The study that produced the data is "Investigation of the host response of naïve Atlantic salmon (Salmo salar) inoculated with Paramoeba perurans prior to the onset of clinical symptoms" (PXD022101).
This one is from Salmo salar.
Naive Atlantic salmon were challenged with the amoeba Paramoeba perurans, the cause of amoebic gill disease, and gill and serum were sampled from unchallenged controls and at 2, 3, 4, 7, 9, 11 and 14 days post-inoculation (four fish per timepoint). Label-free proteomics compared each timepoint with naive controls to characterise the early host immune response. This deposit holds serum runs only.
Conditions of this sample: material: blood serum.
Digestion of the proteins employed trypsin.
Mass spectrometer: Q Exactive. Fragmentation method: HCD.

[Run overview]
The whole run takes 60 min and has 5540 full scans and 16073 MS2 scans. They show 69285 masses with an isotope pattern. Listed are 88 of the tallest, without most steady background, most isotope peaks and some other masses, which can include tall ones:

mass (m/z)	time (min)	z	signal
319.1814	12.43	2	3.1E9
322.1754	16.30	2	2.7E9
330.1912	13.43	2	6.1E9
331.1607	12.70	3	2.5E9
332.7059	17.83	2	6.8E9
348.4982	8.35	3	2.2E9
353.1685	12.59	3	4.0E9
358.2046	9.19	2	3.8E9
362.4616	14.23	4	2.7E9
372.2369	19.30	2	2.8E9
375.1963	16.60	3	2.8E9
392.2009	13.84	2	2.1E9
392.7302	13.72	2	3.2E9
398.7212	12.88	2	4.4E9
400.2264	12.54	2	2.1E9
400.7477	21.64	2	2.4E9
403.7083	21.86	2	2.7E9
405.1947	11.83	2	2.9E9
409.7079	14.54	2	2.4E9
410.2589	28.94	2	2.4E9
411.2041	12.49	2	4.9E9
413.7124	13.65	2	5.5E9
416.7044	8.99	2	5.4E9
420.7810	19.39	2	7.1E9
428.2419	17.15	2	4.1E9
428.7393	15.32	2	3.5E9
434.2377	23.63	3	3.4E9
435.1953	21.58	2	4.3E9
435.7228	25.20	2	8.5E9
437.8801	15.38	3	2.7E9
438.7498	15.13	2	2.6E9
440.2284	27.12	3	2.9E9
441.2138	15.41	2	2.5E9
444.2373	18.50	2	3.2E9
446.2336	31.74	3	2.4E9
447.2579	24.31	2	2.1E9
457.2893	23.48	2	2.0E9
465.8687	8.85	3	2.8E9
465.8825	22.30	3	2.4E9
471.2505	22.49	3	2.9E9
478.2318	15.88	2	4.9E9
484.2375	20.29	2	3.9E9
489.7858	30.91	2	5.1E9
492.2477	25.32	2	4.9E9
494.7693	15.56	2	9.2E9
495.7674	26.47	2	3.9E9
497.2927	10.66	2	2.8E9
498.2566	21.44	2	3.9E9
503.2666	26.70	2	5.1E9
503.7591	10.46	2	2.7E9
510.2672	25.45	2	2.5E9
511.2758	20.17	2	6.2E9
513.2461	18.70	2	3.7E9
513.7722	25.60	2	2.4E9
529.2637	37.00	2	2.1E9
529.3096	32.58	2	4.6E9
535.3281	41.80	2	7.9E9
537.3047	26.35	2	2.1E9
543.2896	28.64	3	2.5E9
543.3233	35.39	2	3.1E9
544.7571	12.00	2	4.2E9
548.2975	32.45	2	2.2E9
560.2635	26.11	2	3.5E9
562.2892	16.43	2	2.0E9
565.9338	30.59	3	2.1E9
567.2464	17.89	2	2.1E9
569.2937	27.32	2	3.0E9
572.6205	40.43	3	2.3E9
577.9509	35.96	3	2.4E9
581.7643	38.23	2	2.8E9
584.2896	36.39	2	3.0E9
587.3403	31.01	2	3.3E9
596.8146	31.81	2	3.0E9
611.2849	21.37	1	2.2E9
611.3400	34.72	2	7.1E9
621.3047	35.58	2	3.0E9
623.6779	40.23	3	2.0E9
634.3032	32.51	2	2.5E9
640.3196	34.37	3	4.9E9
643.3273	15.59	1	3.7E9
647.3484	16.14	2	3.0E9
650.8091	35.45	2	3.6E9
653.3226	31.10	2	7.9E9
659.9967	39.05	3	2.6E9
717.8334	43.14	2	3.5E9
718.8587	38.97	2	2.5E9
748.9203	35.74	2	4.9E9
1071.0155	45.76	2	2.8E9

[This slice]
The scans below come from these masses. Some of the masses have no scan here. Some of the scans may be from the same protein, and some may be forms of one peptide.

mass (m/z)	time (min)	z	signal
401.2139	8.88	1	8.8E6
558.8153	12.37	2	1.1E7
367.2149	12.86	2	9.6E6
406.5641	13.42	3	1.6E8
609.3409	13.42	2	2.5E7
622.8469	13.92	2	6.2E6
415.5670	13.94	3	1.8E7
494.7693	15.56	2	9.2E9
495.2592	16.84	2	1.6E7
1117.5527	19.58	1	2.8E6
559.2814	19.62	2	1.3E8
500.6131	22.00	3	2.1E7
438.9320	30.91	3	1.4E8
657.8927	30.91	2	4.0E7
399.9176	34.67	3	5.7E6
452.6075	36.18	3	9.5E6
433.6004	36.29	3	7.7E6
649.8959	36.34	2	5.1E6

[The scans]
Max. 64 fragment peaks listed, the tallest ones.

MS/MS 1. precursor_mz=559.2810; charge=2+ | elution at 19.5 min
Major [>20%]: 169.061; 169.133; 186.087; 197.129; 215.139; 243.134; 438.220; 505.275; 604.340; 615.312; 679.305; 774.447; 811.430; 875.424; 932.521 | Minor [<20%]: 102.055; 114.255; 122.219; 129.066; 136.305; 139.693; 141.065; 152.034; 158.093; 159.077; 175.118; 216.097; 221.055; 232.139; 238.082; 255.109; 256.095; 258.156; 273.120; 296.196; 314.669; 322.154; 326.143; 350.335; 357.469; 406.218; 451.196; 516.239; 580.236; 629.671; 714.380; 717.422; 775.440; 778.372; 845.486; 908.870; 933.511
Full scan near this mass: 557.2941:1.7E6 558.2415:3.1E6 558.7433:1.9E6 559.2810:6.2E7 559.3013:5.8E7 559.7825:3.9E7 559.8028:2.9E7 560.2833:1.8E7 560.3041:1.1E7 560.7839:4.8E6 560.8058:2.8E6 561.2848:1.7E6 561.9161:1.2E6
Peptide matches:
1. IEPVVEEM[+15.9949]R (prob. 0.99)
Protein: Apolipoprotein A-I isoform X1 (LOC100136573, A0A1S3NQ06)
Marked peaks: 102.055 = immonium E, 158.093 = y1-NH3, 175.118 = y1, 215.139 = a2, 243.134 = b2, 258.156 = y2-CH4SO, 296.196 = internal PVV, 322.154 = y2, 406.218 = y7-CH4SO++, 438.220 = y7++, 451.196 = y3, 516.239 = y4-CH4SO, 580.236 = y4, 615.312 = y5-CH4SO, 679.305 = y5, 714.380 = y6-CH4SO, 778.372 = y6, 811.430 = y7-CH4SO, 875.424 = y7
Probably co-isolated: GQSAGIVSSVGR [z=2] - 186.087 = b2, 232.139 = y2, 273.120 = b3, 505.275 = y5, 604.340 = y6, 717.422 = y7, 774.447 = y8, 845.486 = y9

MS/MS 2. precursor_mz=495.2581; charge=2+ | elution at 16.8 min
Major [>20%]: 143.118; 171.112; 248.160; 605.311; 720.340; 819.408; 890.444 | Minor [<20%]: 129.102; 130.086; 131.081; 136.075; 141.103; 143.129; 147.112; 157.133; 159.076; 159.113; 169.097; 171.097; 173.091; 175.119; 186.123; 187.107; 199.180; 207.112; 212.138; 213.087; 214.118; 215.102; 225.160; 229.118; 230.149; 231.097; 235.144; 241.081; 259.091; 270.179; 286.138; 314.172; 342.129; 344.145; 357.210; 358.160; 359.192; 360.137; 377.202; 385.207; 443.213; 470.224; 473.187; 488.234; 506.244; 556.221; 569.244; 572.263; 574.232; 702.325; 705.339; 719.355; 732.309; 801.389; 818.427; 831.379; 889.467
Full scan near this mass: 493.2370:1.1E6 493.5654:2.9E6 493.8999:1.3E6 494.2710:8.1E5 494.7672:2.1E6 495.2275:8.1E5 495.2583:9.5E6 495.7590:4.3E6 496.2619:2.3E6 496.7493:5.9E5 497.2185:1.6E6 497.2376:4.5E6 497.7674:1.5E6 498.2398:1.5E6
Peptide matches:
1. VAVN[+0.9840]VEETK (prob. 0.99)
Protein: Apolipoprotein A-I isoform X1 (LOC100136573, A0A1S3NQ06)
Marked peaks: 129.102 = y1-H2O, 130.086 = y1-NH3, 143.118 = a2, 147.112 = y1, 171.112 = b2, 187.107 = internal VN[+0.9840]-CO, 213.087 = internal ET-H2O, 215.102 = internal VN[+0.9840], 229.118 = internal VE, 230.149 = y2-H2O, 231.097 = internal ET, 241.081 = internal EE-H2O, 248.160 = y2, 259.091 = internal EE, 270.179 = b3, 286.138 = internal AVN[+0.9840], 314.172 = internal VN[+0.9840]V, 342.129 = internal EET-H2O, 344.145 = internal N[+0.9840]VE, 357.210 = a4, 358.160 = internal VEE, 359.192 = y3-H2O, 360.137 = internal EET, 377.202 = y3, 385.207 = b4, 443.213 = internal VN[+0.9840]VE, 473.187 = internal N[+0.9840]VEE, 488.234 = y4-H2O, 506.244 = y4, 605.311 = y5, 702.325 = y6-H2O, 720.340 = y6, 801.389 = y7-H2O, 819.408 = y7, 890.444 = y8

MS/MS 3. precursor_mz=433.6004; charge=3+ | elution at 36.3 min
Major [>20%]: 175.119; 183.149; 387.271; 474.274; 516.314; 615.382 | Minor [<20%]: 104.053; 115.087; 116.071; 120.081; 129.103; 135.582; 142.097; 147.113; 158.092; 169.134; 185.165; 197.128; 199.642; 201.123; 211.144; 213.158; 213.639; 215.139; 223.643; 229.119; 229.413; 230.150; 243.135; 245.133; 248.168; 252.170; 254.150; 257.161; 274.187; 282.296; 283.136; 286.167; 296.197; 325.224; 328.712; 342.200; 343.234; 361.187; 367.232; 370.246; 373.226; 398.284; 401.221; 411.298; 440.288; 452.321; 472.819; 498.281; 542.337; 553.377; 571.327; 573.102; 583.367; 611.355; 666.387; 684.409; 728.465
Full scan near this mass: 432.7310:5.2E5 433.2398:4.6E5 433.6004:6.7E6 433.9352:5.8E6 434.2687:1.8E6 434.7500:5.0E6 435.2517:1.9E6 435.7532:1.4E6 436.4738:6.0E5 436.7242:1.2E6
Peptide matches:
1. TKLMPIVEIVR (prob. 0.99)
Protein: Apolipoprotein A-I isoform X1 (LOC100136573, A0A1S3NQ06)
Marked peaks: 104.053 = immonium M, 158.092 = y1-NH3, 175.119 = y1, 183.149 = internal PI-CO, 185.165 = internal IV-CO, 201.123 = internal VE-CO, 211.144 = internal PI, 213.158 = internal IV, 215.139 = internal EI-CO, 229.119 = internal VE, 230.150 = b2, 243.135 = internal EI, 245.133 = internal LM, 257.161 = y2-NH3, 274.187 = y2, 286.167 = b5++, 325.224 = b3-H2O, 342.200 = internal IVE, 343.234 = b3, 370.246 = y3-NH3, 373.226 = internal KLM, 387.271 = y3, 474.274 = b4, 516.314 = y4, 571.327 = b5, 615.382 = y5, 684.409 = b6, 728.465 = y6

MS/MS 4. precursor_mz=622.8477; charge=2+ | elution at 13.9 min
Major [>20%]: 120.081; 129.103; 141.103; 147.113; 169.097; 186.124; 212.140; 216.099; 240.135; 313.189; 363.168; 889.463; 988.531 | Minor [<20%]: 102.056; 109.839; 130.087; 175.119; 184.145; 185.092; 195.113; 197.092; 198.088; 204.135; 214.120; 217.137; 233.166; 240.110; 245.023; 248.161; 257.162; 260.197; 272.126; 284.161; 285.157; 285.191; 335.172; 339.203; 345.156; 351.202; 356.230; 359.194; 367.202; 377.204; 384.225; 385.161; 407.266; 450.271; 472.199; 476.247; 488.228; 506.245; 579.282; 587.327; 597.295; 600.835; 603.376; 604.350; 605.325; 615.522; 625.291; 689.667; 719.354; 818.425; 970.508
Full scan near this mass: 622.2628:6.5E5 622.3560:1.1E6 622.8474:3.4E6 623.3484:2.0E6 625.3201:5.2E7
Compared with scan 2, the neutral mass is about 255.18 Da heavier. Recurring here: scan 2's y1, y2, y3 and y4.
Peptide matches:
1. AK[+57.0215]VAVNVEETK (prob. 0.90)
Protein: Apolipoprotein A-I isoform X1 (LOC100136573, A0A1S3NQ06)
Marked peaks: 102.056 = immonium E, 129.103 = y1-H2O, 130.087 = y1-NH3, 147.113 = y1, 186.124 = internal VN-CO, 214.120 = internal VN, 240.135 = b2-NH3, 248.161 = y2, 257.162 = b2, 285.157 = internal AVN, 285.191 = internal K[+57.0215]V, 313.189 = internal VNV, 339.203 = b3-NH3, 356.230 = b3, 359.194 = y3-H2O, 377.204 = y3, 384.225 = internal VAVN, 506.245 = y4, 587.327 = y10++, 719.354 = y6, 818.425 = y7, 889.463 = y8, 970.508 = y9-H2O, 988.531 = y9

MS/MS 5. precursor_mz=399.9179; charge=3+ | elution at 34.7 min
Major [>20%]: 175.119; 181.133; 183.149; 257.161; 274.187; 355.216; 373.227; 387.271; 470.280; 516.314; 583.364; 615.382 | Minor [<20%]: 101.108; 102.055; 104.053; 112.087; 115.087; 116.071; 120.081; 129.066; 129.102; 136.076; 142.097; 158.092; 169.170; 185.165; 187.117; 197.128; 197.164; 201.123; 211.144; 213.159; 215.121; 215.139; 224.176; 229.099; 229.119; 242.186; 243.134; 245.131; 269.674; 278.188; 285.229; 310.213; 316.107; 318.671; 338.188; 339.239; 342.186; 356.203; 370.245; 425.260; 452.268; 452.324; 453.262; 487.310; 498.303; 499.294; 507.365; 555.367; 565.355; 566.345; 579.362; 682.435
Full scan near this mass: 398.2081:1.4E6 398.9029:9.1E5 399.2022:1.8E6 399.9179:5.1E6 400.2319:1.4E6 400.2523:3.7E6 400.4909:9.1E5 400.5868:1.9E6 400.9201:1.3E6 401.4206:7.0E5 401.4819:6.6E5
Compared with scan 3, the neutral mass is about 101.05 Da lighter. Shared peaks include scan 3's y1, y2, y3, y4 and y5. Shifted by that mass: that scan's b3 to 242.186 (b2 here), b4 to 373.227 (b3 here), b5 to 470.280 (b4 here), b6 to 583.364 (b5 here).
Peptide matches:
1. KLMPIVEIVR (prob. 0.99)
Protein: Apolipoprotein A-I isoform X1 (LOC100136573, A0A1S3NQ06)
Marked peaks: 101.108 = a1, 102.055 = immonium E, 104.053 = immonium M, 112.087 = immonium R-NH3, 158.092 = y1-NH3, 175.119 = y1, 183.149 = internal PI-CO, 185.165 = internal IV-CO, 187.117 = b3++, 201.123 = internal VE-CO, 211.144 = internal PI, 213.159 = internal IV, 215.139 = internal EI-CO, 224.176 = b2-H2O, 229.099 = internal MP, 229.119 = internal VE, 242.186 = b2, 243.134 = internal EI, 245.131 = internal LM, 257.161 = y2-NH3, 274.187 = y2, 310.213 = internal PIV, 342.186 = internal LMP, 355.216 = b3-H2O, 356.203 = b3-NH3, 370.245 = y3-NH3, 373.227 = b3, 387.271 = y3, 452.268 = b4-H2O, 470.280 = b4, 498.303 = y4-H2O, 516.314 = y4, 555.367 = a5, 565.355 = b5-H2O, 583.364 = b5, 615.382 = y5, 682.435 = b6

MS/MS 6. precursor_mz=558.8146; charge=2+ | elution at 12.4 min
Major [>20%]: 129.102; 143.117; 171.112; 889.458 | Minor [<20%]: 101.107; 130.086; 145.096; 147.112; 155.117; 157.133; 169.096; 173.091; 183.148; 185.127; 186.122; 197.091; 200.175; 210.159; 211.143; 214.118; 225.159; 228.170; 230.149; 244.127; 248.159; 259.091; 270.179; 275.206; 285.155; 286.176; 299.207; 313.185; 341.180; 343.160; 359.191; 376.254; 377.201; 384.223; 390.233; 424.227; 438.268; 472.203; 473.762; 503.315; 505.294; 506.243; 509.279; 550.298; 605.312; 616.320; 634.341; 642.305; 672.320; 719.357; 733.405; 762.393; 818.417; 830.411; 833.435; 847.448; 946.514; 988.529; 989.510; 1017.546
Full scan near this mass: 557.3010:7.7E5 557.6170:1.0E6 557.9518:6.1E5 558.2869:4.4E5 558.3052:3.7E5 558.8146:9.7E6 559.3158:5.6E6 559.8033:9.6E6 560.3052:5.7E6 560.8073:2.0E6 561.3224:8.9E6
Peptide matches: none found

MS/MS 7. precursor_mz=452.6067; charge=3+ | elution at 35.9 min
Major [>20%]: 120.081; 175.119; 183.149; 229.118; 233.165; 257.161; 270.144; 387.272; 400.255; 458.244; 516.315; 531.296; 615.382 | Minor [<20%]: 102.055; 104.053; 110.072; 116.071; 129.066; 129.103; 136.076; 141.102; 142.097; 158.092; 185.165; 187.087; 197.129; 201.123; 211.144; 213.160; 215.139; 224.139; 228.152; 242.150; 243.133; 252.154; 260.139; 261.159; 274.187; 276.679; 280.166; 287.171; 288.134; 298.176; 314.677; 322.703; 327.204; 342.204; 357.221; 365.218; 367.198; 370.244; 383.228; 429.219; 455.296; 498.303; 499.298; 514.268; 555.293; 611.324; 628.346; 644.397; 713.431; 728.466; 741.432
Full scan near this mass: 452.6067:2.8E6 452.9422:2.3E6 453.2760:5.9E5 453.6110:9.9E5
Compared with scan 3, the neutral mass is about 57.02 Da heavier. The peaks in common include that scan's y1, y2, y3, y4, y5 and y6. Shifted by that mass, divided by the ion's charge: scan 3's b2 to 287.171, b3 to 400.255, b4 to 531.296, b5 to 628.346, b5++ to 314.677.
Peptide matches:
1. TK[+57.0215]LMPIVEIVR (prob. 0.50)
2. [+57.0215]-TKLMPIVEIVR (prob. 0.20)
Positional isomers that this scan does not fully resolve.
Protein: Apolipoprotein A-I isoform X1 (LOC100136573, A0A1S3NQ06), if the peptide is right
Marked peaks (top candidate): 102.055 = immonium E, 104.053 = immonium M, 158.092 = y1-NH3, 175.119 = y1, 183.149 = internal PI-CO, 185.165 = internal IV-CO, 201.123 = internal VE-CO, 211.144 = internal PI, 213.160 = internal IV, 215.139 = internal EI-CO, 229.118 = internal VE, 243.133 = internal EI, 257.161 = y2-NH3, 270.144 = b2-NH3, 274.187 = y2, 287.171 = b2, 314.677 = b5++, 342.204 = internal IVE, 357.221 = y9+++, 370.244 = y3-NH3, 383.228 = b3-NH3, 387.272 = y3, 400.255 = b3, 498.303 = y4-H2O, 514.268 = b4-NH3, 516.315 = y4, 531.296 = b4, 611.324 = b5-NH3, 615.382 = y5, 628.346 = b5, 728.466 = y6, 741.432 = b6

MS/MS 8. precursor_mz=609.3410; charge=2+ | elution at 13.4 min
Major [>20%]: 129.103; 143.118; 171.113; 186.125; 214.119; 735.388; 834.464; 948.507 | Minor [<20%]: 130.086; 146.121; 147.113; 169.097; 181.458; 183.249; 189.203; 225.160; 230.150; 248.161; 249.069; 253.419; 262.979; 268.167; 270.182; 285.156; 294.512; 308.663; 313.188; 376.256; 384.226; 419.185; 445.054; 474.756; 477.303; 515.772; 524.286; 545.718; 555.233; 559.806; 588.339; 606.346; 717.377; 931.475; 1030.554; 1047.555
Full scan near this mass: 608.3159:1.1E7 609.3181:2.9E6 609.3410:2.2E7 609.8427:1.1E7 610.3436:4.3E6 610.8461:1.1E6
Against scan 2, this peptide measures about 228.17 Da heavier. Recurring here: scan 2's b2, b3, y1 and y2. Shifted by that mass: scan 2's y6 to 948.507 (y8 here), y7 to 1047.555 (y9 here).
Peptide matches:
1. VAVNVEETKTK (prob. 0.99)
Protein: Apolipoprotein A-I isoform X1 (LOC100136573, A0A1S3NQ06)
Marked peaks: 129.103 = y1-H2O, 130.086 = y1-NH3, 143.118 = a2, 147.113 = y1, 171.113 = b2, 186.125 = internal VN-CO, 214.119 = internal VN, 230.150 = y2-H2O, 248.161 = y2, 270.182 = b3, 285.156 = internal AVN, 313.188 = internal VNV, 376.256 = y3, 384.226 = b4, 474.756 = y8++, 477.303 = y4, 515.772 = y9-NH3++, 524.286 = y9++, 559.806 = y10++, 588.339 = y5-H2O, 606.346 = y5, 717.377 = y6-H2O, 735.388 = y6, 834.464 = y7, 931.475 = y8-NH3, 948.507 = y8, 1030.554 = y9-NH3, 1047.555 = y9

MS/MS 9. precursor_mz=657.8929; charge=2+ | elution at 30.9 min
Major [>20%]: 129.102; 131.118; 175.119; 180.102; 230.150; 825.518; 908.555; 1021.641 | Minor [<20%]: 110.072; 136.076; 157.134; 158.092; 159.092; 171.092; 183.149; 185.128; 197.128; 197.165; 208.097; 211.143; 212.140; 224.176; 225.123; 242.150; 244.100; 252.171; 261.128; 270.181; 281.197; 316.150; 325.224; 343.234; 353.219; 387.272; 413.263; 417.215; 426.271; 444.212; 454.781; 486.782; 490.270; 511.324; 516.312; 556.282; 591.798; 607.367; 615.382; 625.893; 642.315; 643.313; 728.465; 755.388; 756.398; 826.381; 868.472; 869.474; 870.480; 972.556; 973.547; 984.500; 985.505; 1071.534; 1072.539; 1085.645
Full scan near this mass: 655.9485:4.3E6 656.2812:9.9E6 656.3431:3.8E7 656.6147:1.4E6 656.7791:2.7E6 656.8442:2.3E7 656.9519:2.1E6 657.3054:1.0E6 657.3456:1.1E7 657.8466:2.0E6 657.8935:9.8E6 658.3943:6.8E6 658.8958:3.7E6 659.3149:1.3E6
Relative to scan 3, the neutral mass is about 15.99 Da heavier. The peaks in common include that scan's b2, b3, y1, y3, y4, y5 and y6. Moved by the same mass: scan 3's b4 to 490.270.
Peptide matches:
1. TKLM[+15.9949]PIVEIVR (prob. 0.99)
Protein: Apolipoprotein A-I isoform X1 (LOC100136573, A0A1S3NQ06)
Marked peaks: 158.092 = y1-NH3, 175.119 = y1, 212.140 = b2-H2O, 230.150 = b2, 325.224 = b3-H2O, 343.234 = b3, 387.272 = y3, 413.263 = y7++, 426.271 = b4-CH4SO, 454.781 = y8-CH4SO++, 486.782 = y8++, 490.270 = b4, 516.312 = y4, 607.367 = y10++, 615.382 = y5, 625.893 = prec-CH4SO++, 728.465 = y6, 825.518 = y7, 908.555 = y8-CH4SO, 972.556 = y8, 1021.641 = y9-CH4SO, 1085.645 = y9

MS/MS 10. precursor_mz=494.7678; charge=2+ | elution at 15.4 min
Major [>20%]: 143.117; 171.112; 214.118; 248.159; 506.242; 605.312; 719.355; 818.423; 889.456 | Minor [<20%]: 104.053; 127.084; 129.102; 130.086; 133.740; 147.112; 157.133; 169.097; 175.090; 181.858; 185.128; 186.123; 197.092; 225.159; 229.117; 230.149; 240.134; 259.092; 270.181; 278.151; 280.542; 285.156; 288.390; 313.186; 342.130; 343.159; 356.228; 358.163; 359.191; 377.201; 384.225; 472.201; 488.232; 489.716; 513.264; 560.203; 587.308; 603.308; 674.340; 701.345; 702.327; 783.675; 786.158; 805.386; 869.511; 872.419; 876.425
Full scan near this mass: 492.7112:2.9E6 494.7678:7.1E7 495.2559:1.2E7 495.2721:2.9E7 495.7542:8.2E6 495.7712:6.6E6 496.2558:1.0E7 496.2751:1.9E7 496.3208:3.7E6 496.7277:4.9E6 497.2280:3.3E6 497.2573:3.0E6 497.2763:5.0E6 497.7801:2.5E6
Relative to scan 2, the neutral mass is about 0.98 Da lighter. Recurring here: scan 2's b2, b3, y1, y2, y3, y4 and y5. Moved by the same mass: that scan's b4 to 384.225, y6 to 719.355, y7 to 818.423, y8 to 889.456.
Peptide matches:
1. VAVNVEETK (prob. 0.99)
Protein: Apolipoprotein A-I isoform X1 (LOC100136573, A0A1S3NQ06)
Marked peaks: 129.102 = y1-H2O, 130.086 = y1-NH3, 143.117 = a2, 147.112 = y1, 171.112 = b2, 186.123 = internal VN-CO, 214.118 = internal VN, 229.117 = internal VE, 230.149 = y2-H2O, 248.159 = y2, 259.092 = internal EE, 270.181 = b3, 285.156 = internal AVN, 313.186 = internal VNV, 343.159 = internal NVE, 356.228 = a4, 358.163 = internal VEE, 359.191 = y3-H2O, 377.201 = y3, 384.225 = b4, 472.201 = internal NVEE, 488.232 = y4-H2O, 506.242 = y4, 587.308 = y5-H2O, 605.312 = y5, 701.345 = y6-H2O, 702.327 = y6-NH3, 719.355 = y6, 818.423 = y7, 889.456 = y8

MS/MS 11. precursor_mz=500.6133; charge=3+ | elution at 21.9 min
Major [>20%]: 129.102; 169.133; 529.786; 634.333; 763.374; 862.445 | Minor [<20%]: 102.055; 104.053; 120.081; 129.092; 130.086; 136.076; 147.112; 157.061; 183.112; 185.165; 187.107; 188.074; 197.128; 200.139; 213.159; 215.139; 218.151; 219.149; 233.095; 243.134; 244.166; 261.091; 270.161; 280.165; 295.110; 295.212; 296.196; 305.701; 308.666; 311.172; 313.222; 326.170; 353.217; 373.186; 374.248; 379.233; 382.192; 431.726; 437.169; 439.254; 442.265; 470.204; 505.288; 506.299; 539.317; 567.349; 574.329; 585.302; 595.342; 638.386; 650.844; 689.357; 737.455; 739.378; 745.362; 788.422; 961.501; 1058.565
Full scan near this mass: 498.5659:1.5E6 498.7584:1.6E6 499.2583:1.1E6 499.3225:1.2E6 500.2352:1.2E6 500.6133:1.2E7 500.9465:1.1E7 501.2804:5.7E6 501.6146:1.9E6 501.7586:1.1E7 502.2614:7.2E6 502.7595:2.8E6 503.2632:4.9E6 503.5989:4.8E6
Peptide matches:
1. AKIEPVVEEMRAK (prob. 0.99)
Protein: Apolipoprotein A-I isoform X1 (LOC100136573, A0A1S3NQ06)
Marked peaks: 102.055 = immonium E, 104.053 = immonium M, 129.102 = y1-H2O, 130.086 = y1-NH3, 147.112 = y1, 169.133 = internal PV-CO, 183.112 = b2-NH3, 197.128 = internal PV, 200.139 = b2, 215.139 = internal IE-CO, 218.151 = y2, 233.095 = internal EM-CO, 243.134 = internal IE, 261.091 = internal EM, 270.161 = b5++, 295.212 = b3-H2O, 296.196 = b3-NH3, 308.666 = y5-H2O++, 313.222 = b3, 326.170 = internal EPV, 373.186 = y6-H2O++, 374.248 = y3, 382.192 = y6++, 431.726 = y7++, 439.254 = internal IEPV, 442.265 = b4, 505.288 = y4, 529.786 = y9++, 539.317 = b5, 585.302 = y10-H2O++, 634.333 = y5, 638.386 = b6, 650.844 = y11++, 737.455 = b7, 745.362 = y6-H2O, 763.374 = y6, 862.445 = y7, 961.501 = y8, 1058.565 = y9

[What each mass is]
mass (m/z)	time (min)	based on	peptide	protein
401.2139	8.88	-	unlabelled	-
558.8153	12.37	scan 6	unlabelled	-
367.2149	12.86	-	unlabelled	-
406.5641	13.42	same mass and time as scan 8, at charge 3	VAVNVEETKTK	Apolipoprotein A-I isoform X1 (A0A1S3NQ06)
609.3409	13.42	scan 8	VAVNVEETKTK	Apolipoprotein A-I isoform X1 (A0A1S3NQ06)
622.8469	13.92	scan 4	AK[+57.0215]VAVNVEETK	Apolipoprotein A-I isoform X1 (A0A1S3NQ06)
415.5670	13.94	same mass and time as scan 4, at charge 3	AK[+57.0215]VAVNVEETK	Apolipoprotein A-I isoform X1 (A0A1S3NQ06)
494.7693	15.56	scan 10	VAVNVEETK	Apolipoprotein A-I isoform X1 (A0A1S3NQ06)
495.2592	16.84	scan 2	VAVN[+0.9840]VEETK	Apolipoprotein A-I isoform X1 (A0A1S3NQ06)
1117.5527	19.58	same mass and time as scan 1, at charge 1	IEPVVEEM[+15.9949]R	Apolipoprotein A-I isoform X1 (A0A1S3NQ06)
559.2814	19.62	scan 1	IEPVVEEM[+15.9949]R	Apolipoprotein A-I isoform X1 (A0A1S3NQ06)
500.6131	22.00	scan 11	AKIEPVVEEMRAK	Apolipoprotein A-I isoform X1 (A0A1S3NQ06)
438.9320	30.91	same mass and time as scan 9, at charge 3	TKLM[+15.9949]PIVEIVR	Apolipoprotein A-I isoform X1 (A0A1S3NQ06)
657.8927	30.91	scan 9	TKLM[+15.9949]PIVEIVR	Apolipoprotein A-I isoform X1 (A0A1S3NQ06)
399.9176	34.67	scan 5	KLMPIVEIVR	Apolipoprotein A-I isoform X1 (A0A1S3NQ06)
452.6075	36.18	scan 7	TK[+57.0215]LMPIVEIVR (uncertain)	Apolipoprotein A-I isoform X1 (A0A1S3NQ06), if the peptide is right
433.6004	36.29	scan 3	TKLMPIVEIVR	Apolipoprotein A-I isoform X1 (A0A1S3NQ06)
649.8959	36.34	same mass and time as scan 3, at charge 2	TKLMPIVEIVR	Apolipoprotein A-I isoform X1 (A0A1S3NQ06)

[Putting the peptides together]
- Scans 1, 2, 3, 4, 5, 8, 9, 10 and 11: 7 peptides of Apolipoprotein A-I isoform X1 (LOC100136573, A0A1S3NQ06). These scans cover residues 159-191 of its 262 residues. Scan 7 may belong here too.